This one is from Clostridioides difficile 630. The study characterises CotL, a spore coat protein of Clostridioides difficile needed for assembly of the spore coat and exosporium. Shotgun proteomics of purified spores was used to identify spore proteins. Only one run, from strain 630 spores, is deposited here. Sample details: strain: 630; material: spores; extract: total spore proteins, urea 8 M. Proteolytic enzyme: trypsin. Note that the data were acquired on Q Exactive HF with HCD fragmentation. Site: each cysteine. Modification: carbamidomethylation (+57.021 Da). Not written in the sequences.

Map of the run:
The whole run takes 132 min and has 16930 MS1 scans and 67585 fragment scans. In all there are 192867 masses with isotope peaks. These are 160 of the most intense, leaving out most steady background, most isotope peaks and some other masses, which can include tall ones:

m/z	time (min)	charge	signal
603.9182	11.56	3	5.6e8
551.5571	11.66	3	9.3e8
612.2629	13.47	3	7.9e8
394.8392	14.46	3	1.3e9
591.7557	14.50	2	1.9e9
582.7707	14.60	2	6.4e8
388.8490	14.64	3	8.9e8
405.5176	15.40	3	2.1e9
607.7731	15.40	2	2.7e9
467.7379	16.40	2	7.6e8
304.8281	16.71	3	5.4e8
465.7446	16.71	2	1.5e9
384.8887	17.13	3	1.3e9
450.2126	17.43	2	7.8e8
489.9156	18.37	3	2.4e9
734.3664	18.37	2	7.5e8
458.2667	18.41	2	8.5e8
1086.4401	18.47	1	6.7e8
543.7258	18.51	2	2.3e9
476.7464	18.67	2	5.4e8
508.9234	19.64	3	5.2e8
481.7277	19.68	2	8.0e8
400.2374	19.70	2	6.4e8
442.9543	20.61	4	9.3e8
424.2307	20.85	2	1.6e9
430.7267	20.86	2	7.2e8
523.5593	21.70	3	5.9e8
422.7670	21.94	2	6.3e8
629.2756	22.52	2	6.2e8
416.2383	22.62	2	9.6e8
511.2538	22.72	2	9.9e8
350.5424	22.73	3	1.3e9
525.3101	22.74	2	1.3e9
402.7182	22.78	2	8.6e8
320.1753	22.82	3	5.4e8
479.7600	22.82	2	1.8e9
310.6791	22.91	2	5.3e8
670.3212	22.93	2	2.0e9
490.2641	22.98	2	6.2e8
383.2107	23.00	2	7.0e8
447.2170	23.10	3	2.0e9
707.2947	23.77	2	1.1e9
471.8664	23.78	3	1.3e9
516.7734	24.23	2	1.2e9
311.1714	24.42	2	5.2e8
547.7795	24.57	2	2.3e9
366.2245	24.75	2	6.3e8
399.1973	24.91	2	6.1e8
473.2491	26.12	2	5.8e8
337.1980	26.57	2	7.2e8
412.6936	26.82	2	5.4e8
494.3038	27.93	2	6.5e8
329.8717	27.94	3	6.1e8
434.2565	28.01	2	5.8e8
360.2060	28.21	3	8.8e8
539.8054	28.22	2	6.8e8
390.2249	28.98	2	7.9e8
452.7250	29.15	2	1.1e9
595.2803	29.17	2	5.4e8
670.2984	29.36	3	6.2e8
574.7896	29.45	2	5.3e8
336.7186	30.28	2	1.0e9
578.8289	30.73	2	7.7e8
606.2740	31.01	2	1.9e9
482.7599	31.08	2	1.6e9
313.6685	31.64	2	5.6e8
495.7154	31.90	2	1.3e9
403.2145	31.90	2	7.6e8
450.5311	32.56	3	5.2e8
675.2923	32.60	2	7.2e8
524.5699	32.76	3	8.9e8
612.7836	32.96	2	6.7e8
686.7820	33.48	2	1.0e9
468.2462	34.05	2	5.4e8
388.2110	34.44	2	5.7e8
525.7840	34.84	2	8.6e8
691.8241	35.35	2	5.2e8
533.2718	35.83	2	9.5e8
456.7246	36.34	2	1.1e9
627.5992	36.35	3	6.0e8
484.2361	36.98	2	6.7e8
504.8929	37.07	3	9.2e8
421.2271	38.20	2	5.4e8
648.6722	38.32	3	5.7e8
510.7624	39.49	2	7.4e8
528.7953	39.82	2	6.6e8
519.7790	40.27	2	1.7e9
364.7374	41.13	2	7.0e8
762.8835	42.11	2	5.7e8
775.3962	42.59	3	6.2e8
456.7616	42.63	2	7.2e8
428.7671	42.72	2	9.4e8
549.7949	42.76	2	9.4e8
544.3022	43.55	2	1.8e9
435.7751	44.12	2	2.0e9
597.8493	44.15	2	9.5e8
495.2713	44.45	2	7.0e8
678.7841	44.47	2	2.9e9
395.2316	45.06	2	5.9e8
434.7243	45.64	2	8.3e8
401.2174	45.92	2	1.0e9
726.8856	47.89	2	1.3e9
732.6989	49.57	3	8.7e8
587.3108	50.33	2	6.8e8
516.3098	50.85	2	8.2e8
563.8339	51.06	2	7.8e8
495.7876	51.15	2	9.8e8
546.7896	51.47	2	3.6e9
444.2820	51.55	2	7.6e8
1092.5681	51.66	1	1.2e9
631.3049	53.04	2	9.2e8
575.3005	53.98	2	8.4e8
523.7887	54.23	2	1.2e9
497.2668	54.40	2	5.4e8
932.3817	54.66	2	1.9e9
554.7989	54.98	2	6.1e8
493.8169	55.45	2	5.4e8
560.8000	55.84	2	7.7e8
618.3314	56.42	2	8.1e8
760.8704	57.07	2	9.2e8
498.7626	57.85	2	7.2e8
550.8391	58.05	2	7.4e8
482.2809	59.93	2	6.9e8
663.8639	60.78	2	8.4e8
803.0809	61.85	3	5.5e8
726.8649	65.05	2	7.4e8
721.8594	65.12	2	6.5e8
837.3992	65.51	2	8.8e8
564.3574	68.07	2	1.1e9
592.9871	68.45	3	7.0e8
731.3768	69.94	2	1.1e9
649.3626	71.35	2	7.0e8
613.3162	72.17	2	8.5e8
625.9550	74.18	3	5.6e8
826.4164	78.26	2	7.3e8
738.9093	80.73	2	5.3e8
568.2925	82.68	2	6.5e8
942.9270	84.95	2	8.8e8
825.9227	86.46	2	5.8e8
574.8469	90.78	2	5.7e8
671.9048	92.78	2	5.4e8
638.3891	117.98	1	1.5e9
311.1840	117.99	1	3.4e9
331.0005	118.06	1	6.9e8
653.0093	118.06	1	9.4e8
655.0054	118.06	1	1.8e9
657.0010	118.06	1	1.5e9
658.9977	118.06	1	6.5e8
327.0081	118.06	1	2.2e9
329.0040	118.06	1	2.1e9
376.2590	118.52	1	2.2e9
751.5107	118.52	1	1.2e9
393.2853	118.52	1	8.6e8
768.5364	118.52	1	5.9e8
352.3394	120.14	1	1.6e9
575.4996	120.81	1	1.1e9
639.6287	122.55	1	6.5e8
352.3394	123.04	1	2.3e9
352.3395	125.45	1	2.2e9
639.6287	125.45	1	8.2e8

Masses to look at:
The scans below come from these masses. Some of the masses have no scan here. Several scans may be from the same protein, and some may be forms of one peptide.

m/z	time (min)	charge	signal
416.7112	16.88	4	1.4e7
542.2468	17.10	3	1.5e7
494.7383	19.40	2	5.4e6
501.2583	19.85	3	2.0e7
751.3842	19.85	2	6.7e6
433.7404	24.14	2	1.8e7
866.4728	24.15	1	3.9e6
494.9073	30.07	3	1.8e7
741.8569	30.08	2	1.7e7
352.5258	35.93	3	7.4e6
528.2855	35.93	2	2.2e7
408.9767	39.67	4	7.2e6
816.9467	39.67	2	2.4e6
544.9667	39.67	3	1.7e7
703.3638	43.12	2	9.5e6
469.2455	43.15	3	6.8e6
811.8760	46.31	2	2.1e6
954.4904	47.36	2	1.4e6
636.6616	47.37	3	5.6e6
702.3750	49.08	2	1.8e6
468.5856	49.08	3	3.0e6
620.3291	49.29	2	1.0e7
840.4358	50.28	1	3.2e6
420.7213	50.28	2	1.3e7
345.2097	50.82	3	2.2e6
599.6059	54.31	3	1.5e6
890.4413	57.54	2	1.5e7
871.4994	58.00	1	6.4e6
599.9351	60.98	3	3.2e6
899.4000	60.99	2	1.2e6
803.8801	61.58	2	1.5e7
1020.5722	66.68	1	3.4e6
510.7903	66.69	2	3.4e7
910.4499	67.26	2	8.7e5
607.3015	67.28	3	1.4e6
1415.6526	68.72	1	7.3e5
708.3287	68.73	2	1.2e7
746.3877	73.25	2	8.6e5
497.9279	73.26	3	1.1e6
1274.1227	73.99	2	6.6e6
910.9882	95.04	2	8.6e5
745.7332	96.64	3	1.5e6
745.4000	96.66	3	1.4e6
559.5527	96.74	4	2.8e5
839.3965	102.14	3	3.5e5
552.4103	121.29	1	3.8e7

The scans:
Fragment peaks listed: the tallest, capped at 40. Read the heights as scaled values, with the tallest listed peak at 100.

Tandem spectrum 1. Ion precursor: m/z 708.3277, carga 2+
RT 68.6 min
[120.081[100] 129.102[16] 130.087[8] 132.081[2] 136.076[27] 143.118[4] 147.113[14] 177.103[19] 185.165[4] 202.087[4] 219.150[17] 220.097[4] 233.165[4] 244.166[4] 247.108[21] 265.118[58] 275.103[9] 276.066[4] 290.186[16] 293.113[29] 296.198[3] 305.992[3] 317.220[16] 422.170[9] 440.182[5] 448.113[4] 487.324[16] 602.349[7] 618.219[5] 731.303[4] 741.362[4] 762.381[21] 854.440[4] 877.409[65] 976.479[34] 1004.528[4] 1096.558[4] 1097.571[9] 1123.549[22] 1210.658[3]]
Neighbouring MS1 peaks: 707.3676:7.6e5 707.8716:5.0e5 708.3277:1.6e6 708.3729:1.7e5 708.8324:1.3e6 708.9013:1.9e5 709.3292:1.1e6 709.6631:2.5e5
Proposed sequence: EYFVDCDGLGIK - 99%
Annotation: 120.08 -> imm. F, 129.10 -> y1-H2O, 130.09 -> y1-NH3, 136.08 -> imm. Y, 147.11 -> y1, 265.12 -> a2, 275.10 -> b2-H2O, 276.07 -> int. DC, 293.11 -> b2, 317.22 -> y3, 422.17 -> b3-H2O, 440.18 -> b3, 448.11 -> int. DCDG, 487.32 -> y5, 602.35 -> y6, 762.38 -> y7, 877.41 -> y8, 976.48 -> y9, 1123.55 -> y10

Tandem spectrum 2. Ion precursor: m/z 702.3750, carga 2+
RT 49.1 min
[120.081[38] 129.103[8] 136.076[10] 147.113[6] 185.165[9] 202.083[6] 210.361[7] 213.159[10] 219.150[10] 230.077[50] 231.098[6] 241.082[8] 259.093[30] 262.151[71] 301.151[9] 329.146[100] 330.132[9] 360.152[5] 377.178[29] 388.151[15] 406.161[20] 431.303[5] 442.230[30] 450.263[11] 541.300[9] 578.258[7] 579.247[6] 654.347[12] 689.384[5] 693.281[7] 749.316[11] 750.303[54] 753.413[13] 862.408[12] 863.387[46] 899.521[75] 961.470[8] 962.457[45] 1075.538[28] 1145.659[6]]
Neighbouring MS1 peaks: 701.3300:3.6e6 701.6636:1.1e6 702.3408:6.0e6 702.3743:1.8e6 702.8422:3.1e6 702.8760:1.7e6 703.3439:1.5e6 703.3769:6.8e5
Proposed sequence: EEFVPLEEGKVK - 99%
Annotation: 120.08 -> imm. F, 129.10 -> y1-H2O, 147.11 -> y1, 231.10 -> a2, 241.08 -> b2-H2O, 259.09 -> b2, 388.15 -> b3-H2O, 406.16 -> b3, 431.30 -> y4, 450.26 -> y8++, 654.35 -> int. PLEEGK, 689.38 -> y6, 899.52 -> y8, 1145.66 -> y10

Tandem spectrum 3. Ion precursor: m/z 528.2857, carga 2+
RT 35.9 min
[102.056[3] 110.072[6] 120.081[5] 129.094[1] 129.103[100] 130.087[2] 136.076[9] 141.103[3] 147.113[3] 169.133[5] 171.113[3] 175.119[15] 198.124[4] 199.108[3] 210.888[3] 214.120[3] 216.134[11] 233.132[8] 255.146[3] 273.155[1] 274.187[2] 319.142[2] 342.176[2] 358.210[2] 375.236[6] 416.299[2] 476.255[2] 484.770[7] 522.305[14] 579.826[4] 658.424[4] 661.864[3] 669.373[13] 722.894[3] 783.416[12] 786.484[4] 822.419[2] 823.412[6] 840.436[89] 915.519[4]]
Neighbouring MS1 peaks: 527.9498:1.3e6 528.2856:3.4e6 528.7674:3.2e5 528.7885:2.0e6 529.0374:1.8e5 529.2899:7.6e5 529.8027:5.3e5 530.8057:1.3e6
Proposed sequence: SKGNFFTVR - 99%
Annotation: 120.08 -> imm. F, 175.12 -> y1, 198.12 -> b2-H2O, 199.11 -> b2-NH3, 216.13 -> b2, 255.15 -> b3-H2O, 273.16 -> b3, 274.19 -> y2, 319.14 -> int. GNF, 358.21 -> y3-NH3, 375.24 -> y3, 476.26 -> y8-NH3++, 484.77 -> y8++, 522.31 -> y4, 669.37 -> y5, 783.42 -> y6, 822.42 -> y7-H2O, 823.41 -> y7-NH3, 840.44 -> y7

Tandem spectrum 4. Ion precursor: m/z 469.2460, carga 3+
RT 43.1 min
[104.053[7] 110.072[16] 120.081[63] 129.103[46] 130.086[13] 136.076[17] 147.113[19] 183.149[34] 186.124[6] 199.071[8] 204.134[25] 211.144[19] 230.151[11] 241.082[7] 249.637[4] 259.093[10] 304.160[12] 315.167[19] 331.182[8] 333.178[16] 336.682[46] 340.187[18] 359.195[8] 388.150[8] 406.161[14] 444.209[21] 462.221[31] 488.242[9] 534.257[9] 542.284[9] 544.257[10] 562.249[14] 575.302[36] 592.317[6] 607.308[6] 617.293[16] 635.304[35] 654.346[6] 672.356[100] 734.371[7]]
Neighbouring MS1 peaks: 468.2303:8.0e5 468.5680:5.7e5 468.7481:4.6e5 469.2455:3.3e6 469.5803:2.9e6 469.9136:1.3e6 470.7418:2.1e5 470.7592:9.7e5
Proposed sequence: TKEEFVPLEEGK - 99%
Annotation: 120.08 -> imm. F, 129.10 -> y1-H2O, 130.09 -> y1-NH3, 147.11 -> y1, 183.15 -> int. PL-CO, 186.12 -> y2-H2O, 204.13 -> y2, 211.14 -> int. PL, 230.15 -> b2, 241.08 -> int. EE-H2O, 259.09 -> int. EE, 315.17 -> y3-H2O, 333.18 -> y3, 336.68 -> y6++, 340.19 -> int. PLE, 359.20 -> b3, 388.15 -> int. EEF-H2O, 406.16 -> int. EEF, 444.21 -> y4-H2O, 462.22 -> y4, 534.26 -> int. KEEF, 575.30 -> y5, 607.31 -> a5, 617.29 -> b5-H2O, 635.30 -> b5, 654.35 -> y6-H2O, 672.36 -> y6, 734.37 -> b6

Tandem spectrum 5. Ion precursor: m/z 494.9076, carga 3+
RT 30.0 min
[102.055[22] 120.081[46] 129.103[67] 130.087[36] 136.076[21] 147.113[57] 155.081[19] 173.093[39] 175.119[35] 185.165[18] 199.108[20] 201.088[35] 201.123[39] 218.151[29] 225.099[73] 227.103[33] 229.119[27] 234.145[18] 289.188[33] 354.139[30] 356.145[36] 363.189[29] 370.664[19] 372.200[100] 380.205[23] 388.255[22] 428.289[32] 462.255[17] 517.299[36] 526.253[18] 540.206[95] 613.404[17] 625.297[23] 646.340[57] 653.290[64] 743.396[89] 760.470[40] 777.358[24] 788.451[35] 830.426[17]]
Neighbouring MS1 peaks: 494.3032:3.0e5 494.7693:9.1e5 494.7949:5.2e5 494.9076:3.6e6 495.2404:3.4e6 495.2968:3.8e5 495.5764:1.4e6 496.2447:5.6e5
Proposed sequence: SHEEGISPEEVAAK - 99%
Annotation: 102.06 -> imm. E, 129.10 -> y1-H2O, 130.09 -> y1-NH3, 147.11 -> y1, 199.11 -> int. PE-CO, 201.12 -> y2-NH3, 218.15 -> y2, 225.10 -> b2, 227.10 -> int. PE, 229.12 -> int. EV, 289.19 -> y3, 354.14 -> b3, 356.15 -> int. PEE, 370.66 -> b7++, 372.20 -> y7++, 388.26 -> y4, 517.30 -> y5, 526.25 -> int. PEEVA, 540.21 -> b5, 625.30 -> a6, 646.34 -> y6, 653.29 -> b6, 743.40 -> y7, 830.43 -> y8

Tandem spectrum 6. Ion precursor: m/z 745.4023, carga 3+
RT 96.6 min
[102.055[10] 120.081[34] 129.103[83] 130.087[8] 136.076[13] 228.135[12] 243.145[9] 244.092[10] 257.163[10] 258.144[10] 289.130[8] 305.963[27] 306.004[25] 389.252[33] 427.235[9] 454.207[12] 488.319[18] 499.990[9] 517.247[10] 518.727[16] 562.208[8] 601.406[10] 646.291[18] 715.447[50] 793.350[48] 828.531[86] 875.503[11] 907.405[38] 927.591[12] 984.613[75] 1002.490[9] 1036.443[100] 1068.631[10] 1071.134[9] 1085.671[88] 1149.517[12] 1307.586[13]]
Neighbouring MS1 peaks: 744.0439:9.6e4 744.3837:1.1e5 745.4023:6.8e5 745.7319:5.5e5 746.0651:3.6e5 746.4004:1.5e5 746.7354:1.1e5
Proposed sequence: KCLDEFNELTGVLNIVNKK - 99%
Annotation: 102.06 -> imm. E, 120.08 -> imm. F, 129.10 -> y1-H2O, 130.09 -> y1-NH3, 228.14 -> int. LN, 243.15 -> int. NK, 244.09 -> int. NE, 258.14 -> int. TGV, 289.13 -> b2, 389.25 -> y3, 454.21 -> b7++, 488.32 -> y4, 517.25 -> b4, 518.73 -> b8++, 601.41 -> y5, 646.29 -> b5, 715.45 -> y6, 793.35 -> b6, 828.53 -> y7, 907.41 -> b7, 927.59 -> y8, 984.61 -> y9, 1036.44 -> b8, 1068.63 -> y10-NH3, 1085.67 -> y10, 1149.52 -> b9, 1307.59 -> b11

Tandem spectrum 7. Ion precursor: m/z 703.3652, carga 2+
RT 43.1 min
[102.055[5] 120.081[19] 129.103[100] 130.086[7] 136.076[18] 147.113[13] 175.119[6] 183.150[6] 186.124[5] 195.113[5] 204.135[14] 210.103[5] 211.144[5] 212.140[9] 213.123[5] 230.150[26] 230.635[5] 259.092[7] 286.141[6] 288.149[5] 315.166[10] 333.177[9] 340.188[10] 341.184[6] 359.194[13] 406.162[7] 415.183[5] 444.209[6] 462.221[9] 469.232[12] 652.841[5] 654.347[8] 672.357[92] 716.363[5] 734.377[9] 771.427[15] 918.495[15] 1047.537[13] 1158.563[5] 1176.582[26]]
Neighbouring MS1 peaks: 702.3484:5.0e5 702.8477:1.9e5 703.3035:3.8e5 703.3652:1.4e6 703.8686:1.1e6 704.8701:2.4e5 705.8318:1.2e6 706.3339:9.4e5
Same neutral mass as scan 4, at another charge and at about the same time. The peaks in common include that scan's b2, b3, b6, y1, y2, y3, y4 and y6.
Proposed sequence: TKEEFVPLEEGK - 99%
Annotation: 102.06 -> imm. E, 120.08 -> imm. F, 129.10 -> y1-H2O, 130.09 -> y1-NH3, 147.11 -> y1, 183.15 -> int. PL-CO, 186.12 -> y2-H2O, 204.14 -> y2, 211.14 -> int. PL, 212.14 -> b2-H2O, 213.12 -> b2-NH3, 230.15 -> b2, 259.09 -> int. EE, 315.17 -> y3-H2O, 333.18 -> y3, 340.19 -> int. PLE, 341.18 -> b3-H2O, 359.19 -> b3, 406.16 -> int. EEF, 444.21 -> y4-H2O, 462.22 -> y4, 469.23 -> int. PLEE, 652.84 -> y11++, 654.35 -> y6-H2O, 672.36 -> y6, 716.36 -> b6-H2O, 734.38 -> b6, 771.43 -> y7, 918.50 -> y8, 1047.54 -> y9, 1158.56 -> y10-H2O, 1176.58 -> y10

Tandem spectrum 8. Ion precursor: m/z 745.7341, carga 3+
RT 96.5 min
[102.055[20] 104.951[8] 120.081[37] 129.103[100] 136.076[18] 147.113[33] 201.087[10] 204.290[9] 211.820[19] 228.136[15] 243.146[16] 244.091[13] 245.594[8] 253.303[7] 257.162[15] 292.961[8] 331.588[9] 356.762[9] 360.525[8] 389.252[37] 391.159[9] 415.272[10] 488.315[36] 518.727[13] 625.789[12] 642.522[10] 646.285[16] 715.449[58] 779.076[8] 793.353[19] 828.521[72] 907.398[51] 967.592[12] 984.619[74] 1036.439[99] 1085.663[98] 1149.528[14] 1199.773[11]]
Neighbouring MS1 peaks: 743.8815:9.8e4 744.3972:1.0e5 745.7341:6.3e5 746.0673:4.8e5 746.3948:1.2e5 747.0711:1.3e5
Proposed sequence: KCLDEFNELTGVLNIVNKK as its M+1 isotope - 99%
Annotation: 102.06 -> imm. E, 120.08 -> imm. F, 129.10 -> y1-H2O, 147.11 -> y1, 228.14 -> int. LN, 243.15 -> int. NK, 244.09 -> int. NE, 389.25 -> y3, 391.16 -> int. EFN, 488.32 -> y4, 518.73 -> b8++, 625.79 -> b10++, 646.29 -> b5, 715.45 -> y6, 793.35 -> b6, 828.52 -> y7, 907.40 -> b7, 967.59 -> y9-NH3, 984.62 -> y9, 1036.44 -> b8, 1085.66 -> y10, 1149.53 -> b9

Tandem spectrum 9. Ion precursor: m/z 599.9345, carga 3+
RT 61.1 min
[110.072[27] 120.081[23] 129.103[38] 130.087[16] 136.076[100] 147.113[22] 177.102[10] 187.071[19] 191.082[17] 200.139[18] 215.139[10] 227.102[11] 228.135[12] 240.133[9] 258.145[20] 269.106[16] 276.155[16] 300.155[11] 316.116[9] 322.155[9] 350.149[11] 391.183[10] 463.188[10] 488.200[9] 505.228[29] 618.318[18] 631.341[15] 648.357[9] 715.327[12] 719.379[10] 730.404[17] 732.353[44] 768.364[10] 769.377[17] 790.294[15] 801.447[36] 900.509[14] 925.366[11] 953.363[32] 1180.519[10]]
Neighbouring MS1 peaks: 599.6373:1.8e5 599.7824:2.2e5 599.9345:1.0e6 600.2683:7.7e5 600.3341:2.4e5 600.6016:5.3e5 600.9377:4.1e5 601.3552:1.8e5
Proposed sequence: YWMHN[Deamidated]GYININDEK - 95%
Annotation: 110.07 -> imm. H, 129.10 -> y1-H2O, 130.09 -> y1-NH3, 136.08 -> imm. Y, 147.11 -> y1, 200.14 -> int. IN-CO, 228.14 -> int. IN, 258.15 -> y2-H2O, 269.11 -> int. MH, 276.16 -> y2, 322.16 -> a2, 350.15 -> b2, 391.18 -> y3, 463.19 -> b3-H2O, 488.20 -> y4-NH3, 505.23 -> y4, 618.32 -> y5, 715.33 -> y6-NH3, 732.35 -> y6, 790.29 -> b6, 925.37 -> a7, 953.36 -> b7

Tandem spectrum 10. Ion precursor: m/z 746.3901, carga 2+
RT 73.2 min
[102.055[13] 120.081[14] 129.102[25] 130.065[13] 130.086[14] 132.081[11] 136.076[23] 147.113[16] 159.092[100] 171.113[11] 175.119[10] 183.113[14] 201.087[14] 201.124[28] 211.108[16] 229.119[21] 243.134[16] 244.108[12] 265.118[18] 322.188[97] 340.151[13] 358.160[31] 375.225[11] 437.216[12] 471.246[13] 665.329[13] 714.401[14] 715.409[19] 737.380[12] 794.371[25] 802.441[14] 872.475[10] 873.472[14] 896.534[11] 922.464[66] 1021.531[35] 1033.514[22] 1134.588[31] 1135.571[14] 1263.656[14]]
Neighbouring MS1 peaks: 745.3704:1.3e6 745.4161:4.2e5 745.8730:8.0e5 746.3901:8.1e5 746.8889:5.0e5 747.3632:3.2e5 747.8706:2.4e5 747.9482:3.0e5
Proposed sequence: EVELVKELDDFR - 99%
Annotation: 102.06 -> a1, 120.08 -> imm. F, 175.12 -> y1, 201.12 -> a2, 211.11 -> b2-H2O, 229.12 -> b2, 243.13 -> int. EL, 322.19 -> y2, 340.15 -> b3-H2O, 358.16 -> b3, 437.22 -> y3, 471.25 -> b4, 665.33 -> y5, 737.38 -> prec-H2O++, 794.37 -> y6, 922.46 -> y7, 1021.53 -> y8, 1263.66 -> y10

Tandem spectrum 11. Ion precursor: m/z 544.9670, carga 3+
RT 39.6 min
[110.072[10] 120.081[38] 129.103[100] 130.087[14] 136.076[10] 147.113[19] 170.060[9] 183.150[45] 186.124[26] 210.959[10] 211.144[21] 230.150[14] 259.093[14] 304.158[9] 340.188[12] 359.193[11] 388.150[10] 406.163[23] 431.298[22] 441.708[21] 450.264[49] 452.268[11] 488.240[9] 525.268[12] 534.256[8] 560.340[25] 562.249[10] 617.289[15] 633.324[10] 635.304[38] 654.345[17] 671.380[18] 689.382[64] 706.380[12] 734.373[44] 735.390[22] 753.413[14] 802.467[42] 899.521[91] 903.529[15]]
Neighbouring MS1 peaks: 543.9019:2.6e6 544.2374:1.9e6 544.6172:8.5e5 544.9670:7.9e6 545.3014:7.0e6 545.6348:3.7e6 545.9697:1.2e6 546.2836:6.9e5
Compared with scan 4, the neutral mass is about 227.16 Da heavier. Recurring here: scan 4's b2, b3, b5, b6 and y1. Moved by the same mass: that scan's y2 to 431.30 (y4 here), y3 to 560.34 (y5 here), y4 to 689.38 (y6 here), y5 to 802.47 (y7 here), y6 to 899.52 (y8 here).
Proposed sequence: TKEEFVPLEEGKVK - 99%
Annotation: 120.08 -> imm. F, 129.10 -> y1-H2O, 130.09 -> y1-NH3, 147.11 -> y1, 183.15 -> int. PL-CO, 186.12 -> int. GK, 211.14 -> int. PL, 230.15 -> b2, 259.09 -> int. EE, 340.19 -> int. PLE, 359.19 -> b3, 388.15 -> int. EEF-H2O, 406.16 -> int. EEF, 431.30 -> y4, 450.26 -> y8++, 488.24 -> b4, 534.26 -> int. KEEF, 560.34 -> y5, 617.29 -> b5-H2O, 635.30 -> b5, 654.35 -> int. PLEEGK, 689.38 -> y6, 706.38 -> a6, 734.37 -> b6, 802.47 -> y7, 899.52 -> y8

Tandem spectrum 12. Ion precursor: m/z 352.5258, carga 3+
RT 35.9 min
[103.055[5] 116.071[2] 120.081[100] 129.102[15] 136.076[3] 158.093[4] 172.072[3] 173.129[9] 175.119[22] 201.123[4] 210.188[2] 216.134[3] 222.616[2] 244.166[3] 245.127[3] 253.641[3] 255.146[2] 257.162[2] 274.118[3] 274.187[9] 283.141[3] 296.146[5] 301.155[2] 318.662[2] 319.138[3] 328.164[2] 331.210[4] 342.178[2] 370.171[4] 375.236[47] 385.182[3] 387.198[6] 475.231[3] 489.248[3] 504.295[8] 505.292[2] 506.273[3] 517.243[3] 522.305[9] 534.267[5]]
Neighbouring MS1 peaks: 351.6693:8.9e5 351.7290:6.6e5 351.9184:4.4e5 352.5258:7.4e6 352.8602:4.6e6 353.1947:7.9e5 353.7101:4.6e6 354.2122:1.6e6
The same neutral mass as scan 3, in a different charge state and at about the same time. The peaks in common include that scan's b2, y1, y2, y3 and y4.
Proposed sequence: SKGNFFTVR - 98%
Annotation: 120.08 -> imm. F, 158.09 -> y1-NH3, 172.07 -> int. GN, 173.13 -> int. TV-CO, 175.12 -> y1, 201.12 -> int. TV, 216.13 -> b2, 255.15 -> b3-H2O, 257.16 -> y2-NH3, 274.19 -> y2, 319.14 -> int. GNF, 370.17 -> b4-NH3, 375.24 -> y3, 387.20 -> b4, 504.30 -> y4-H2O, 506.27 -> a5, 517.24 -> b5-NH3, 522.31 -> y4, 534.27 -> b5

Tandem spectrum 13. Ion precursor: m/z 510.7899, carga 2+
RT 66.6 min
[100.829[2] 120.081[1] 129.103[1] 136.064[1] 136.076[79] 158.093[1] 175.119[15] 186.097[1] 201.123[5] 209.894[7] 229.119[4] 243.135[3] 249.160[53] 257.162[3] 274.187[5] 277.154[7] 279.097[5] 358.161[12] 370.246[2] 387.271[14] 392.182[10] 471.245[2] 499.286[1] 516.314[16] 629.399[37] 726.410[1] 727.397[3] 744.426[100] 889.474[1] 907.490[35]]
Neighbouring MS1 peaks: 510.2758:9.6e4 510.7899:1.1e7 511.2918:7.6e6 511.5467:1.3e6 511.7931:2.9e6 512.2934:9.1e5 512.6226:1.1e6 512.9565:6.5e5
Proposed sequence: LYDLEIVR - 99%
Annotation: 136.08 -> imm. Y, 158.09 -> y1-NH3, 175.12 -> y1, 201.12 -> int. DL-CO, 229.12 -> int. DL, 243.14 -> int. LE, 249.16 -> a2, 257.16 -> y2-NH3, 274.19 -> y2, 277.15 -> b2, 279.10 -> int. YD, 358.16 -> int. DLE, 370.25 -> y3-NH3, 387.27 -> y3, 392.18 -> b3, 471.25 -> int. DLEI, 499.29 -> y4-NH3, 516.31 -> y4, 629.40 -> y5, 726.41 -> y6-H2O, 727.40 -> y6-NH3, 744.43 -> y6, 889.47 -> y7-H2O, 907.49 -> y7

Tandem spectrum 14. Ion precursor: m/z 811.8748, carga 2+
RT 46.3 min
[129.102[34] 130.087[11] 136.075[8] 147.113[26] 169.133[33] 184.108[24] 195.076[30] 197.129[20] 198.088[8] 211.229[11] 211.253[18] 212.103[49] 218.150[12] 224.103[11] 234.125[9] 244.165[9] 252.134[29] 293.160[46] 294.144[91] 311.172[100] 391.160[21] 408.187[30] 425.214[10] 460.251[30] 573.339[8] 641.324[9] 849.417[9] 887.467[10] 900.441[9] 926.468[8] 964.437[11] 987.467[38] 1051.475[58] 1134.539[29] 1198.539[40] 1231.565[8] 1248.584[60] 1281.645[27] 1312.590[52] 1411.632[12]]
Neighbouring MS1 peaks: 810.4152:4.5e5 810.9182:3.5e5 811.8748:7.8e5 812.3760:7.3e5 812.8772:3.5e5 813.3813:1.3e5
Proposed sequence: NPVNFSDEM[Oxidation]LNQAK - 99%
Annotation: 129.10 -> y1-H2O, 130.09 -> y1-NH3, 147.11 -> y1, 169.13 -> int. PV-CO, 184.11 -> a2, 195.08 -> b2-NH3, 197.13 -> int. PV, 212.10 -> b2, 218.15 -> y2, 293.16 -> b3-H2O, 294.14 -> b3-NH3, 311.17 -> b3, 408.19 -> b4-NH3, 425.21 -> b4, 460.25 -> y4, 573.34 -> y5, 849.42 -> y7, 900.44 -> y8-CH4SO, 964.44 -> y8, 1051.48 -> y9, 1134.54 -> y10-CH4SO, 1198.54 -> y10, 1248.58 -> y11-CH4SO, 1312.59 -> y11

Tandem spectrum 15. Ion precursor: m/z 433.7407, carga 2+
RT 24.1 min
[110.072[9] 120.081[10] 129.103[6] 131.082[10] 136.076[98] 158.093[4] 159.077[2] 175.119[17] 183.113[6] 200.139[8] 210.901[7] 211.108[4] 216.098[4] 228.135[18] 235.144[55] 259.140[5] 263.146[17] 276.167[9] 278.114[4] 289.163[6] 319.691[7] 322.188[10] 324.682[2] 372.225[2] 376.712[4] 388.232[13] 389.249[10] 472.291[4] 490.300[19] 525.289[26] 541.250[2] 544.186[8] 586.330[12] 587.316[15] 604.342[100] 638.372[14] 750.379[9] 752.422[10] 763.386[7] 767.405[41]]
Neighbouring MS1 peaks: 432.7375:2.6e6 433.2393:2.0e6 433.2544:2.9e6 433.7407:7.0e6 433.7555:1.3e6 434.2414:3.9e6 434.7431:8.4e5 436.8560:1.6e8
Proposed sequence: VYNTLTR - 99%
Annotation: 136.08 -> imm. Y, 158.09 -> y1-NH3, 175.12 -> y1, 216.10 -> int. NT, 235.14 -> a2, 259.14 -> y2-NH3, 276.17 -> y2, 278.11 -> int. YN, 372.23 -> y3-NH3, 389.25 -> y3, 472.29 -> y4-H2O, 490.30 -> y4, 586.33 -> y5-H2O, 587.32 -> y5-NH3, 604.34 -> y5, 750.38 -> y6-NH3, 767.41 -> y6

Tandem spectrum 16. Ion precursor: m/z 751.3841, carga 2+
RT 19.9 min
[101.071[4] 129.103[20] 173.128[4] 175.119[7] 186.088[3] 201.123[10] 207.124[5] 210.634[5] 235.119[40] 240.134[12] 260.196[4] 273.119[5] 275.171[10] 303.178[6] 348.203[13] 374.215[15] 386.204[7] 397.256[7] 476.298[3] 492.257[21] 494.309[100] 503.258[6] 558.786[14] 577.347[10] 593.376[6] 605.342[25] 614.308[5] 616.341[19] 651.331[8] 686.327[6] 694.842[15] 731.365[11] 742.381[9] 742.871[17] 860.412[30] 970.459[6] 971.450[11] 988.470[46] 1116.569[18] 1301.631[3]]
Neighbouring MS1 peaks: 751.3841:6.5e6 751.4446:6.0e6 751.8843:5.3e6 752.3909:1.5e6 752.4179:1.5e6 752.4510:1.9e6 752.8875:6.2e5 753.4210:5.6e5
Proposed sequence: LSGQKQEDLEAGAR - 99%
Annotation: 101.07 -> imm. Q, 173.13 -> a2, 175.12 -> y1, 186.09 -> int. GQ, 201.12 -> b2, 240.13 -> b3-H2O, 273.12 -> int. SGQ, 303.18 -> y3, 374.22 -> y4, 386.20 -> b4, 503.26 -> y5, 558.79 -> y10++, 614.31 -> y11-NH3++, 616.34 -> y6, 651.33 -> y12++, 686.33 -> y13-NH3++, 694.84 -> y13++, 731.37 -> y7, 742.38 -> prec-H2O++, 742.87 -> prec-NH3++, 860.41 -> y8, 970.46 -> y9-H2O, 971.45 -> y9-NH3, 988.47 -> y9, 1116.57 -> y10

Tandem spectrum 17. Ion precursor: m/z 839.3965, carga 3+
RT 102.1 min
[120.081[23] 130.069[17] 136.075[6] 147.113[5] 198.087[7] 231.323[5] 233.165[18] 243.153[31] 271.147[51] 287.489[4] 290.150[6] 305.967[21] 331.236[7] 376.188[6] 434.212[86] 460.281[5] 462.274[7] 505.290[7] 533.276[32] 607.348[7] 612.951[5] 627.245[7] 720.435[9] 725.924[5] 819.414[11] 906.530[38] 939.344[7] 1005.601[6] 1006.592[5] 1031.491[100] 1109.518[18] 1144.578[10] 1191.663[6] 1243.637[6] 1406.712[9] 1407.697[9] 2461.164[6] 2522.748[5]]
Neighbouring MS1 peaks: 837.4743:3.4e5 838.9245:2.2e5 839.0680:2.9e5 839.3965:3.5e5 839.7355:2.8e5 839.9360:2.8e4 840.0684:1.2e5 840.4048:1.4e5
Proposed sequence: FIDAM[Oxidation]DDDVN[Deamidated]TADAVSVIFELAK - 80% or FIDAM[Oxidation]DDDVNTADAVSVIFELAK as its M+1 isotope - 5%
A deamidated peptide is hard to tell from a heavier isotope of the unmodified one.
Annotation (first sequence): 120.08 -> imm. F, 147.11 -> y1, 233.17 -> a2, 243.15 -> b2-H2O, 331.24 -> y3, 376.19 -> b3, 460.28 -> y4, 607.35 -> y5, 720.44 -> y6, 906.53 -> y8, 939.34 -> b8, 1005.60 -> y9, 1191.66 -> y11

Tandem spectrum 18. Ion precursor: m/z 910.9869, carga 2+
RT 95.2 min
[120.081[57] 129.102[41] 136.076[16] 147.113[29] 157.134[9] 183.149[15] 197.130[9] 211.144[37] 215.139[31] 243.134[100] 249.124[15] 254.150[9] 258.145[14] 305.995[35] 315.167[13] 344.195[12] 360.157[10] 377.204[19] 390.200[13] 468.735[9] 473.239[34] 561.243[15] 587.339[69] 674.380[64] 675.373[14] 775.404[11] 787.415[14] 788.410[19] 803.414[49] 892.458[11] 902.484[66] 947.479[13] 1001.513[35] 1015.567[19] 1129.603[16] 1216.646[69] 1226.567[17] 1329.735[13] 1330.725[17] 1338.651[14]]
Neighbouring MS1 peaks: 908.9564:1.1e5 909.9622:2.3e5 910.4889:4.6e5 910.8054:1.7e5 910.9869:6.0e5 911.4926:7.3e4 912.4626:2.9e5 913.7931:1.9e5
Proposed sequence: LEFTLSNLVESPLTEK as its M+1 isotope - 99%
Annotation: 120.08 -> imm. F, 129.10 -> y1-H2O, 147.11 -> y1, 183.15 -> int. PL-CO, 211.14 -> int. PL, 215.14 -> a2, 243.13 -> b2, 249.12 -> int. FT, 258.15 -> y2-H2O, 315.17 -> int. LSN, 377.20 -> y3, 390.20 -> b3, 473.24 -> b4-H2O, 587.34 -> y5, 674.38 -> y6, 803.41 -> y7, 902.48 -> y8, 1015.57 -> y9, 1129.60 -> y10, 1216.65 -> y11, 1329.74 -> y12

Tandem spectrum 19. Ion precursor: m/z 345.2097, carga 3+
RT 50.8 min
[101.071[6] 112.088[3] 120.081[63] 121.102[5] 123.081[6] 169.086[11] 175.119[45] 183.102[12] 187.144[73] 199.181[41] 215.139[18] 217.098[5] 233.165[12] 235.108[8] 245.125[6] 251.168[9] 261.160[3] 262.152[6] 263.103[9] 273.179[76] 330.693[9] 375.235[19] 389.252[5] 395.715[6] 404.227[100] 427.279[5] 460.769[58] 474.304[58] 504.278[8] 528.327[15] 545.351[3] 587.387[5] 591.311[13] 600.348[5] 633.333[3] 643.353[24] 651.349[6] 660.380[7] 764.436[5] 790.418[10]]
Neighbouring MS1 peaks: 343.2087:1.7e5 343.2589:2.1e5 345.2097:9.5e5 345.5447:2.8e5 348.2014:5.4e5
Proposed sequence: IIFDTLRR - 99%
Annotation: 112.09 -> imm. R-NH3, 120.08 -> imm. F, 175.12 -> y1, 187.14 -> int. TL-CO, 199.18 -> a2, 215.14 -> int. TL, 233.17 -> int. IF-CO, 235.11 -> int. FD-CO, 261.16 -> int. IF, 263.10 -> int. FD, 273.18 -> y4++, 330.69 -> y5++, 395.72 -> y6-NH3++, 404.23 -> y6++, 427.28 -> y3-NH3, 460.77 -> y7++, 528.33 -> y4-NH3, 545.35 -> y4, 643.35 -> y5-NH3, 660.38 -> y5, 790.42 -> y6-NH3

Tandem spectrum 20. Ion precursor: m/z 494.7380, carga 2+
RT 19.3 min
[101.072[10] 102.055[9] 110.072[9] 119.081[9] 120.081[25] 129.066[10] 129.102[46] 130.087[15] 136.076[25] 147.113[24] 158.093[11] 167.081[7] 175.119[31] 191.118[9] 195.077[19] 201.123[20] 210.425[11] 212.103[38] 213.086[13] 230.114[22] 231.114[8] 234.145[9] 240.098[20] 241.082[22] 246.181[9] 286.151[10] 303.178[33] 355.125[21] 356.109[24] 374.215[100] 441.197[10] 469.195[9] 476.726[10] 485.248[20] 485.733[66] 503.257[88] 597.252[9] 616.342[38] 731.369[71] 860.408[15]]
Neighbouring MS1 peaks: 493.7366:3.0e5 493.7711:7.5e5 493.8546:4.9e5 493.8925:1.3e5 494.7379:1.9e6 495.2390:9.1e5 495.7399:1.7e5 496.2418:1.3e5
Against scan 16, this peptide measures about 513.29 Da lighter. Shared peaks include that scan's y1, y3, y4, y5, y6, y7 and y8.
Proposed sequence: QEDLEAGAR - 99%
Annotation: 101.07 -> a1, 102.06 -> imm. E, 129.07 -> int. AG, 158.09 -> y1-NH3, 175.12 -> y1, 230.11 -> a2, 240.10 -> b2-H2O, 241.08 -> b2-NH3, 286.15 -> y3-NH3, 303.18 -> y3, 355.13 -> b3-H2O, 356.11 -> b3-NH3, 374.22 -> y4, 469.20 -> b4-NH3, 485.25 -> y5-H2O, 485.73 -> prec-H2O++, 503.26 -> y5, 597.25 -> b5-H2O, 616.34 -> y6, 731.37 -> y7, 860.41 -> y8

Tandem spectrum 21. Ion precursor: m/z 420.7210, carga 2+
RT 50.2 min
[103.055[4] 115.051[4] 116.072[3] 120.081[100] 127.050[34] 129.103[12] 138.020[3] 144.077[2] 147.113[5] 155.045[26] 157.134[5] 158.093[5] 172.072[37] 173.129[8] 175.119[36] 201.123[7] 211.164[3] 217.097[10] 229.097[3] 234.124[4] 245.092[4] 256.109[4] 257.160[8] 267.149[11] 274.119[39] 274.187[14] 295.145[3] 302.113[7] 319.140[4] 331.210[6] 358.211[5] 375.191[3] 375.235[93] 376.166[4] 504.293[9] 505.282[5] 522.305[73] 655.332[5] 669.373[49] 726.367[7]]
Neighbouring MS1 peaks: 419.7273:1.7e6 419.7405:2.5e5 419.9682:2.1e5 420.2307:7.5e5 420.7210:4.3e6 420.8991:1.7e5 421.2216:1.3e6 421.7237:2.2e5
Against scan 12, this peptide measures about 215.13 Da lighter. The peaks in common include that scan's y1, y2, y3 and y4. Shifted by that mass: that scan's b4 to 172.07 (b2 here), b5 to 319.14 (b3 here).
Proposed sequence: GNFFTVR - 99%
Annotation: 120.08 -> imm. F, 144.08 -> a2, 155.05 -> b2-NH3, 158.09 -> y1-NH3, 172.07 -> b2, 173.13 -> int. TV-CO, 175.12 -> y1, 201.12 -> int. TV, 257.16 -> y2-NH3, 267.15 -> int. FF-CO, 274.19 -> y2, 295.15 -> int. FF, 302.11 -> b3-NH3, 319.14 -> b3, 358.21 -> y3-NH3, 375.24 -> y3, 504.29 -> y4-H2O, 505.28 -> y4-NH3, 522.31 -> y4, 669.37 -> y5

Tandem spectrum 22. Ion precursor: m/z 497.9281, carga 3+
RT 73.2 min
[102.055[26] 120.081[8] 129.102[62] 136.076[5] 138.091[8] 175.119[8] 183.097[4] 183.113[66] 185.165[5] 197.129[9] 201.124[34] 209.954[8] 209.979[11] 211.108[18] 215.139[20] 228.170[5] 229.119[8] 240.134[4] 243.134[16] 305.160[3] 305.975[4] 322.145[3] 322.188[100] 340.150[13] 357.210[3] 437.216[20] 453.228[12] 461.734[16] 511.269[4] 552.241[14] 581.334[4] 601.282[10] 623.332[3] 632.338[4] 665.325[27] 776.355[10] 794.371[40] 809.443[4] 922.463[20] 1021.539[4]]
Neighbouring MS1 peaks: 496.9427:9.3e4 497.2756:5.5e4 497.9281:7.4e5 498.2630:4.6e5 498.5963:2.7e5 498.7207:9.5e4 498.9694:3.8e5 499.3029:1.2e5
Same neutral mass as scan 10, in a different charge state and at about the same time. The peaks in common include scan 10's b2, y1, y2, y3, y5, y6, y7 and y8.
Proposed sequence: EVELVKELDDFR - 99%
Annotation: 102.06 -> a1, 120.08 -> imm. F, 175.12 -> y1, 201.12 -> a2, 211.11 -> b2-H2O, 215.14 -> int. EL-CO, 228.17 -> int. VK, 229.12 -> b2, 243.13 -> int. EL, 305.16 -> y2-NH3, 322.19 -> y2, 340.15 -> b3-H2O, 437.22 -> y3, 453.23 -> b4-H2O, 461.73 -> y7++, 511.27 -> y8++, 552.24 -> y4, 623.33 -> y10-H2O++, 632.34 -> y10++, 665.33 -> y5, 776.36 -> y6-H2O, 794.37 -> y6, 809.44 -> b7-H2O, 922.46 -> y7, 1021.54 -> y8

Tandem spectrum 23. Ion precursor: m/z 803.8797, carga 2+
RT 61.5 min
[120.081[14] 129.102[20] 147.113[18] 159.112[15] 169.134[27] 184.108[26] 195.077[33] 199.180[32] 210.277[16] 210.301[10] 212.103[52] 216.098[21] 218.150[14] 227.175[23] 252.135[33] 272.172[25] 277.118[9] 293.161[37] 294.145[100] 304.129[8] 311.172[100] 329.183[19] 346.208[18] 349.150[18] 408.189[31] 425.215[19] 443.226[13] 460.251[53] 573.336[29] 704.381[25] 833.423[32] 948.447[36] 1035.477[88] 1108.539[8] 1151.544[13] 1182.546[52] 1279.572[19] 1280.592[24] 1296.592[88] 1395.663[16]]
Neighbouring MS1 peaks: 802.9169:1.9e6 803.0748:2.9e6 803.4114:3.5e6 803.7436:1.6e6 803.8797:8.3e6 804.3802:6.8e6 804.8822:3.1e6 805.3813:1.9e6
Relative to scan 14, the neutral mass is about 15.99 Da lighter. Recurring here: scan 14's b2, b3, b4, y1, y2, y4 and y5. Shifted by that mass: scan 14's y7 to 833.42, y8 to 948.45, y9 to 1035.48, y10 to 1182.55, y11 to 1296.59.
Proposed sequence: NPVNFSDEMLNQAK - 99%
Annotation: 120.08 -> imm. F, 129.10 -> y1-H2O, 147.11 -> y1, 184.11 -> a2, 195.08 -> b2-NH3, 212.10 -> b2, 218.15 -> y2, 293.16 -> b3-H2O, 294.15 -> b3-NH3, 311.17 -> b3, 329.18 -> y3-NH3, 346.21 -> y3, 349.15 -> int. NFS, 408.19 -> b4-NH3, 425.22 -> b4, 443.23 -> y4-NH3, 460.25 -> y4, 573.34 -> y5, 704.38 -> y6, 833.42 -> y7, 948.45 -> y8, 1035.48 -> y9, 1182.55 -> y10, 1279.57 -> y11-NH3, 1296.59 -> y11, 1395.66 -> y12

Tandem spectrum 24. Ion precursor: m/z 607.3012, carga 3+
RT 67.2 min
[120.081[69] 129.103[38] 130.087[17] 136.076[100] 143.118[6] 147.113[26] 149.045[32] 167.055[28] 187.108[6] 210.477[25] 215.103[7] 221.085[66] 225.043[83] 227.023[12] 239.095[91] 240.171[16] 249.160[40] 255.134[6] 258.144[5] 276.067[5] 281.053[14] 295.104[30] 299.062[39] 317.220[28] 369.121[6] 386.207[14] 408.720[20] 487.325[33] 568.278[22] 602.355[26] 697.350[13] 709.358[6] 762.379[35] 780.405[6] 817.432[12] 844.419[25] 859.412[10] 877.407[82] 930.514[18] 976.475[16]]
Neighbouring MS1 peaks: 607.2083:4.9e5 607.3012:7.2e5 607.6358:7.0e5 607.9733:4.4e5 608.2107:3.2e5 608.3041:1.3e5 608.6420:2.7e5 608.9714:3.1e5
Relative to scan 1, the neutral mass is about 404.24 Da heavier. The peaks in common include scan 1's y1, y3, y5, y6, y7, y8 and y9. Moved by the same mass: scan 1's b2 to 697.35 (b5 here), b3 to 844.42 (b6 here).
Proposed sequence: YIKEYFVDCDGLGIK - 99%
Annotation: 120.08 -> imm. F, 129.10 -> y1-H2O, 130.09 -> y1-NH3, 136.08 -> imm. Y, 147.11 -> y1, 187.11 -> int. VD-CO, 215.10 -> int. VD, 249.16 -> a2, 258.14 -> int. KE, 276.07 -> int. DC, 317.22 -> y3, 487.33 -> y5, 568.28 -> int. KEYF, 602.36 -> y6, 697.35 -> b5, 762.38 -> y7, 844.42 -> b6, 859.41 -> y8-H2O, 877.41 -> y8, 976.48 -> y9

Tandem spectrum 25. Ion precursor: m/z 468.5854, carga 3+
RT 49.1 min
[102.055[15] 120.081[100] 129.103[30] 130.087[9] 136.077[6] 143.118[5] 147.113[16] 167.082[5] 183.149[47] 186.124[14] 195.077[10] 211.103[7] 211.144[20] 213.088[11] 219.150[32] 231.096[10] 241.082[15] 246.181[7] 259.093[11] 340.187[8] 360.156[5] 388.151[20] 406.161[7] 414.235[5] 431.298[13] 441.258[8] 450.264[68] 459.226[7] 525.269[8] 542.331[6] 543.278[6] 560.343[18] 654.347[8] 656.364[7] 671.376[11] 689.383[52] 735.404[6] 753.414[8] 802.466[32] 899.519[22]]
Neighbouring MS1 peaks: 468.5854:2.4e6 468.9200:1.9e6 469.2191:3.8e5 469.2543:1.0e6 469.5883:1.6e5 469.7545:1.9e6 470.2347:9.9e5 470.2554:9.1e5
Same neutral mass as scan 2, in a different charge state and at about the same time. Recurring here: scan 2's b2, b3, y1, y4, y6, y8 and y8++.
Proposed sequence: EEFVPLEEGKVK - 99%
Annotation: 102.06 -> a1, 120.08 -> imm. F, 129.10 -> y1-H2O, 130.09 -> y1-NH3, 147.11 -> y1, 183.15 -> int. PL-CO, 186.12 -> int. GK, 211.14 -> int. PL, 231.10 -> a2, 241.08 -> b2-H2O, 246.18 -> y2, 259.09 -> b2, 340.19 -> int. PLE, 388.15 -> b3-H2O, 406.16 -> b3, 414.24 -> int. EGKV, 431.30 -> y4, 441.26 -> y8-H2O++, 450.26 -> y8++, 542.33 -> y5-H2O, 560.34 -> y5, 654.35 -> int. PLEEGK, 671.38 -> y6-H2O, 689.38 -> y6, 802.47 -> y7, 899.52 -> y8

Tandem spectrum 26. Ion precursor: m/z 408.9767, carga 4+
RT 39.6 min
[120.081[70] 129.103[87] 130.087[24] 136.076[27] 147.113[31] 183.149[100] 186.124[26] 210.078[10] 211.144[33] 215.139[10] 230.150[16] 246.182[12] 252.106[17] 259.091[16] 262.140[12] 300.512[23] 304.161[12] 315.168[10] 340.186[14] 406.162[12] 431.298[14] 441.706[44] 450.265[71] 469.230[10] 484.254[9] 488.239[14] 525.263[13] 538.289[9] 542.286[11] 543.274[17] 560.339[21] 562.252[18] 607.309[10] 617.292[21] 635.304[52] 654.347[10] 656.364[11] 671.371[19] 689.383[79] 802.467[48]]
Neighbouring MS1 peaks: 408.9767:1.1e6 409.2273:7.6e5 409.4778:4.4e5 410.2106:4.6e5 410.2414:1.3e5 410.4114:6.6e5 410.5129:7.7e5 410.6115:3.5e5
Same neutral mass as scan 11, in a different charge state and at about the same time. Recurring here: that scan's b4, b5, y1, y4, y5, y6, y7 and y8++.
Proposed sequence: TKEEFVPLEEGKVK - 99%
Annotation: 120.08 -> imm. F, 129.10 -> y1-H2O, 130.09 -> y1-NH3, 147.11 -> y1, 183.15 -> int. PL-CO, 186.12 -> int. GK, 211.14 -> int. PL, 230.15 -> b2, 246.18 -> y2, 259.09 -> int. EE, 300.51 -> y8+++, 315.17 -> int. EGK, 340.19 -> int. PLE, 406.16 -> int. EEF, 431.30 -> y4, 450.27 -> y8++, 469.23 -> int. PLEE, 488.24 -> b4, 560.34 -> y5, 607.31 -> a5, 617.29 -> b5-H2O, 635.30 -> b5, 654.35 -> int. PLEEGK, 671.37 -> y6-H2O, 689.38 -> y6, 802.47 -> y7

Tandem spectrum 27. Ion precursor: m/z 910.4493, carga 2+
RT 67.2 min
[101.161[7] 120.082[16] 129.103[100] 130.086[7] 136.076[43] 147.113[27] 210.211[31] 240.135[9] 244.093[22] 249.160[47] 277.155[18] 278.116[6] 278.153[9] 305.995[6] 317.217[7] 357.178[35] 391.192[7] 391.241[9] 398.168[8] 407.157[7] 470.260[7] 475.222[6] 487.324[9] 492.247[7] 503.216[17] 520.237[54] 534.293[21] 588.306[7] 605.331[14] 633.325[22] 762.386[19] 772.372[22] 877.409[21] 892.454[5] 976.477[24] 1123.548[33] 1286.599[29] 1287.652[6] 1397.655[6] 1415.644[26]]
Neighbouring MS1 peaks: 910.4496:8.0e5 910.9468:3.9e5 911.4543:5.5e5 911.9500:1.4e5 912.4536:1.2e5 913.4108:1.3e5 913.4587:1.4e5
Same neutral mass as scan 24, at another charge and at about the same time. The peaks in common include scan 24's y1, y3, y5, y7, y8 and y9.
Proposed sequence: YIKEYFVDCDGLGIK - 99%
Annotation: 120.08 -> imm. F, 129.10 -> y1-H2O, 130.09 -> y1-NH3, 136.08 -> imm. Y, 147.11 -> y1, 249.16 -> a2, 277.16 -> b2, 317.22 -> y3, 487.32 -> y5, 534.29 -> b4, 762.39 -> y7, 772.37 -> y13++, 877.41 -> y8, 976.48 -> y9, 1123.55 -> y10, 1286.60 -> y11, 1397.66 -> y12-H2O, 1415.64 -> y12

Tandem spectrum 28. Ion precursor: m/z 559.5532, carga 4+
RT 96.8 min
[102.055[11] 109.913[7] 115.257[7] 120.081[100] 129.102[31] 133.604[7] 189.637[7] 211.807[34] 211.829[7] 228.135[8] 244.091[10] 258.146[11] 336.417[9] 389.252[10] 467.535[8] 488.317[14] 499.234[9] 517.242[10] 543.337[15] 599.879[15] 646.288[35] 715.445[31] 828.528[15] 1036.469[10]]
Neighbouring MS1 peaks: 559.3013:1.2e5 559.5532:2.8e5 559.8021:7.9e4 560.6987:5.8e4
Proposed sequence: KCLDEFNELTGVLNIVNKK as its M+1 isotope - 90%
Annotation: 102.06 -> imm. E, 120.08 -> imm. F, 129.10 -> y1-H2O, 228.14 -> int. LN, 244.09 -> int. NE, 258.15 -> int. TGV, 389.25 -> y3, 488.32 -> y4, 499.23 -> b4-H2O, 517.24 -> b4, 543.34 -> y10++, 599.88 -> y11++, 646.29 -> b5, 715.45 -> y6, 828.53 -> y7

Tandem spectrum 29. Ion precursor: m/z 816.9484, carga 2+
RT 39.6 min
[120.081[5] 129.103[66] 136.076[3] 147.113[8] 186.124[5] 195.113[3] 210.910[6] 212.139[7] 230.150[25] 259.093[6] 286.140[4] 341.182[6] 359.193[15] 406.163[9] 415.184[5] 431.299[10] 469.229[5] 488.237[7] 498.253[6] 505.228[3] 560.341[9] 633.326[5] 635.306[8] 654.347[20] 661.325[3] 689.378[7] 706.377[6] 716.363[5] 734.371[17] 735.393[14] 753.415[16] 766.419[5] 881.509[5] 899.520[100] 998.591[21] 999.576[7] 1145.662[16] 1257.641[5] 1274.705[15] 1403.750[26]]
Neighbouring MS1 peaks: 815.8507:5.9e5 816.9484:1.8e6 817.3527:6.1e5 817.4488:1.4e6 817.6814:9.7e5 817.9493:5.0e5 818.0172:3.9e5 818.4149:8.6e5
The same neutral mass as scan 11, in a different charge state and at about the same time. Shared peaks include scan 11's b4, b5, b6, y1, y4, y5, y6 and y8.
Proposed sequence: TKEEFVPLEEGKVK - 99%
Annotation: 120.08 -> imm. F, 129.10 -> y1-H2O, 147.11 -> y1, 186.12 -> int. GK, 212.14 -> b2-H2O, 230.15 -> b2, 259.09 -> int. EE, 341.18 -> b3-H2O, 359.19 -> b3, 406.16 -> int. EEF, 431.30 -> y4, 469.23 -> int. PLEE, 488.24 -> b4, 505.23 -> int. EEFV, 560.34 -> y5, 635.31 -> b5, 654.35 -> int. PLEEGK, 689.38 -> y6, 706.38 -> a6, 716.36 -> b6-H2O, 734.37 -> b6, 766.42 -> y13++, 881.51 -> y8-H2O, 899.52 -> y8, 998.59 -> y9, 1145.66 -> y10, 1274.71 -> y11, 1403.75 -> y12

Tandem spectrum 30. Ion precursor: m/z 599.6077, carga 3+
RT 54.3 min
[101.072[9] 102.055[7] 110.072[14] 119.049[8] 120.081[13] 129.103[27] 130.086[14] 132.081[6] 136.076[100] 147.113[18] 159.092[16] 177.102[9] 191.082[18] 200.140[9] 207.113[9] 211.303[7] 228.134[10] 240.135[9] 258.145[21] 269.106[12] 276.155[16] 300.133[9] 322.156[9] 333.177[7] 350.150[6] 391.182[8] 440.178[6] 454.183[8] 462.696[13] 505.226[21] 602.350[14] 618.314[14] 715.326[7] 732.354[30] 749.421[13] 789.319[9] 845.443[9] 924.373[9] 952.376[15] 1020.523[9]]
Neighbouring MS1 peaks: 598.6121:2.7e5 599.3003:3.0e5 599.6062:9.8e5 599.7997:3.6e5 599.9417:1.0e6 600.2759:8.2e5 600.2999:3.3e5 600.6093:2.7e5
Compared with scan 9, this peptide measures about 0.98 Da lighter. The peaks in common include that scan's b2, y1, y2, y3, y4, y5 and y6. Moved by the same mass: that scan's b6 to 789.32, b7 to 952.38.
Proposed sequence: YWMHNGYININDEK - 99%
Annotation: 102.06 -> imm. E, 110.07 -> imm. H, 129.10 -> y1-H2O, 130.09 -> y1-NH3, 136.08 -> imm. Y, 147.11 -> y1, 159.09 -> imm. W, 200.14 -> int. IN-CO, 228.13 -> int. IN, 258.15 -> y2-H2O, 269.11 -> int. MH, 276.16 -> y2, 322.16 -> a2, 350.15 -> b2, 391.18 -> y3, 505.23 -> y4, 618.31 -> y5, 715.33 -> y6-NH3, 732.35 -> y6, 789.32 -> b6, 845.44 -> y7, 952.38 -> b7

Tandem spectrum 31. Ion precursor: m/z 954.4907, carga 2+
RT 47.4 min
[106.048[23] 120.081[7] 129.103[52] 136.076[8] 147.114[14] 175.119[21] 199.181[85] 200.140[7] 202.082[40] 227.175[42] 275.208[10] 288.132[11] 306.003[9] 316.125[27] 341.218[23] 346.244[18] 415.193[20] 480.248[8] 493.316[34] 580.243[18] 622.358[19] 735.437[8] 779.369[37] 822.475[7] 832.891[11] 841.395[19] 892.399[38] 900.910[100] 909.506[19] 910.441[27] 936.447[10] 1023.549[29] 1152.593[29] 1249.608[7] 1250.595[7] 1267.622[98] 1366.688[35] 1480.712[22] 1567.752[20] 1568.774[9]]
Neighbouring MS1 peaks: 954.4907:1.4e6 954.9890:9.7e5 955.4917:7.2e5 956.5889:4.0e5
Proposed sequence: LINSNVDENSSLEFAKK - 99%
Annotation: 120.08 -> imm. F, 129.10 -> y1-H2O, 147.11 -> y1, 199.18 -> a2, 200.14 -> int. AK, 202.08 -> int. NS, 227.18 -> b2, 275.21 -> y2, 316.13 -> int. NSN, 341.22 -> b3, 346.24 -> y3, 415.19 -> int. NSNV, 493.32 -> y4, 622.36 -> y5, 735.44 -> y6, 822.48 -> y7, 832.89 -> y15-NH3++, 841.40 -> y15++, 909.51 -> y8, 1023.55 -> y9, 1152.59 -> y10, 1249.61 -> y11-H2O, 1250.60 -> y11-NH3, 1267.62 -> y11, 1366.69 -> y12, 1480.71 -> y13, 1567.75 -> y14

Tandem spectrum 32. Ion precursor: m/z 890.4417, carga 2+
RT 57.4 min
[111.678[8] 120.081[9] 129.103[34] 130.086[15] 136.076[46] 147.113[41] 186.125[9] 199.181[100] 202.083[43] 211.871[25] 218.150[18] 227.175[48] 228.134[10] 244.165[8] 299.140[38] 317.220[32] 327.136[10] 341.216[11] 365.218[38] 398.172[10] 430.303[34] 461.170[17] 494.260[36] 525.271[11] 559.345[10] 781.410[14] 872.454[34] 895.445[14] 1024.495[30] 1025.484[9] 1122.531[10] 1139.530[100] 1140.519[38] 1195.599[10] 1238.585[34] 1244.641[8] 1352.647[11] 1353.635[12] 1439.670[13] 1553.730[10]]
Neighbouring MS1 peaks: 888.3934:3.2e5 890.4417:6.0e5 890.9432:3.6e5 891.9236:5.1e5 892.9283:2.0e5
Compared with scan 31, this peptide measures about 128.10 Da lighter. Shared peaks include scan 31's b2, b3 and y1. Moved by the same mass: scan 31's y3 to 218.15 (y2 here), y4 to 365.22 (y3 here), y5 to 494.26 (y4 here), y8 to 781.41 (y7 here), y9 to 895.45 (y8 here).
Proposed sequence: LINSNVDENSSLEFAK - 99%
Annotation: 120.08 -> imm. F, 129.10 -> y1-H2O, 130.09 -> y1-NH3, 147.11 -> y1, 199.18 -> a2, 202.08 -> int. NS, 218.15 -> y2, 227.18 -> b2, 228.13 -> int. IN, 341.22 -> b3, 365.22 -> y3, 494.26 -> y4, 525.27 -> b5-NH3, 781.41 -> y7, 895.45 -> y8, 1024.50 -> y9, 1139.53 -> y10, 1238.59 -> y11, 1352.65 -> y12, 1439.67 -> y13, 1553.73 -> y14

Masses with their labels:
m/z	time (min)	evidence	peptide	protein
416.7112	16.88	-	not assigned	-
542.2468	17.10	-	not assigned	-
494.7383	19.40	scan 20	QEDLEAGAR	cysS
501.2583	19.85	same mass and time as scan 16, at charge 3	LSGQKQEDLEAGAR	cysS
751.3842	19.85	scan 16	LSGQKQEDLEAGAR	cysS
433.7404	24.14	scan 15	VYNTLTR	cysS
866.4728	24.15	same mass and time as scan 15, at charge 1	VYNTLTR	cysS
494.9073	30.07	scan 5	SHEEGISPEEVAAK	cysS
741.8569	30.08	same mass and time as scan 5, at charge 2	SHEEGISPEEVAAK	cysS
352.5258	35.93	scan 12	SKGNFFTVR	cysS
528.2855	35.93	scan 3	SKGNFFTVR	cysS
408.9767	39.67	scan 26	TKEEFVPLEEGKVK	cysS
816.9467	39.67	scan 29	TKEEFVPLEEGKVK	cysS
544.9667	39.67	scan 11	TKEEFVPLEEGKVK	cysS
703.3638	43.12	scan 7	TKEEFVPLEEGK	cysS
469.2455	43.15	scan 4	TKEEFVPLEEGK	cysS
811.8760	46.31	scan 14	NPVNFSDEM[Oxidation]LNQAK	cysS
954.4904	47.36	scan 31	LINSNVDENSSLEFAKK	cysS
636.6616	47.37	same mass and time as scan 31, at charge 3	LINSNVDENSSLEFAKK	cysS
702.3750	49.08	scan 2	EEFVPLEEGKVK	cysS
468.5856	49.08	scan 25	EEFVPLEEGKVK	cysS
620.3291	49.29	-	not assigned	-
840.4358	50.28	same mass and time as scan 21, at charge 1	GNFFTVR	cysS
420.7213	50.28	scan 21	GNFFTVR	cysS
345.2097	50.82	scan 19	IIFDTLRR	cysS
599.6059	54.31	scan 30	YWMHNGYININDEK	cysS
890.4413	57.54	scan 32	LINSNVDENSSLEFAK	cysS
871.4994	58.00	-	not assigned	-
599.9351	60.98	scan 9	YWMHN[Deamidated]GYININDEK	cysS
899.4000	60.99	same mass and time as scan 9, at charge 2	YWMHN[Deamidated]GYININDEK	cysS
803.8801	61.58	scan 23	NPVNFSDEMLNQAK	cysS
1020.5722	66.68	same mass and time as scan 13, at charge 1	LYDLEIVR	cysS
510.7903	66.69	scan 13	LYDLEIVR	cysS
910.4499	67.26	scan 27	YIKEYFVDCDGLGIK	cysS
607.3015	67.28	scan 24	YIKEYFVDCDGLGIK	cysS
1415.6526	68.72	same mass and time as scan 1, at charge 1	EYFVDCDGLGIK	cysS
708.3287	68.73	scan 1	EYFVDCDGLGIK	cysS
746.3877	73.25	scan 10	EVELVKELDDFR	cysS
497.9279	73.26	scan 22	EVELVKELDDFR	cysS
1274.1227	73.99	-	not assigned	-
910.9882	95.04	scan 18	LEFTLSNLVESPLTEK as its M+1 isotope	cysS
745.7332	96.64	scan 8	KCLDEFNELTGVLNIVNKK as its M+1 isotope	cysS
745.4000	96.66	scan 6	KCLDEFNELTGVLNIVNKK	cysS
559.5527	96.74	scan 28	KCLDEFNELTGVLNIVNKK as its M+1 isotope	cysS
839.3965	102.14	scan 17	FIDAM[Oxidation]DDDVN[Deamidated]TADAVSVIFELAK (uncertain)	cysS
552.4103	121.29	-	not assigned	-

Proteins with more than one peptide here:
- Scans 1, 2, 3, 4, 5, 6, 7, 8, 9, 10, 11, 12, 13, 14, 15, 16, 17, 18, 19, 20, 21, 22, 23, 24, 25, 26, 27, 28, 29, 30, 31 and 32: 21 peptides of Cysteine--tRNA ligase (cysS, Q18CD5). These scans cover residues 3-23, 44-51, 77-105, 153-166, 251-264, 268-276, 281-288, 298-311, 324-351 and 354-411 of its 465 residues.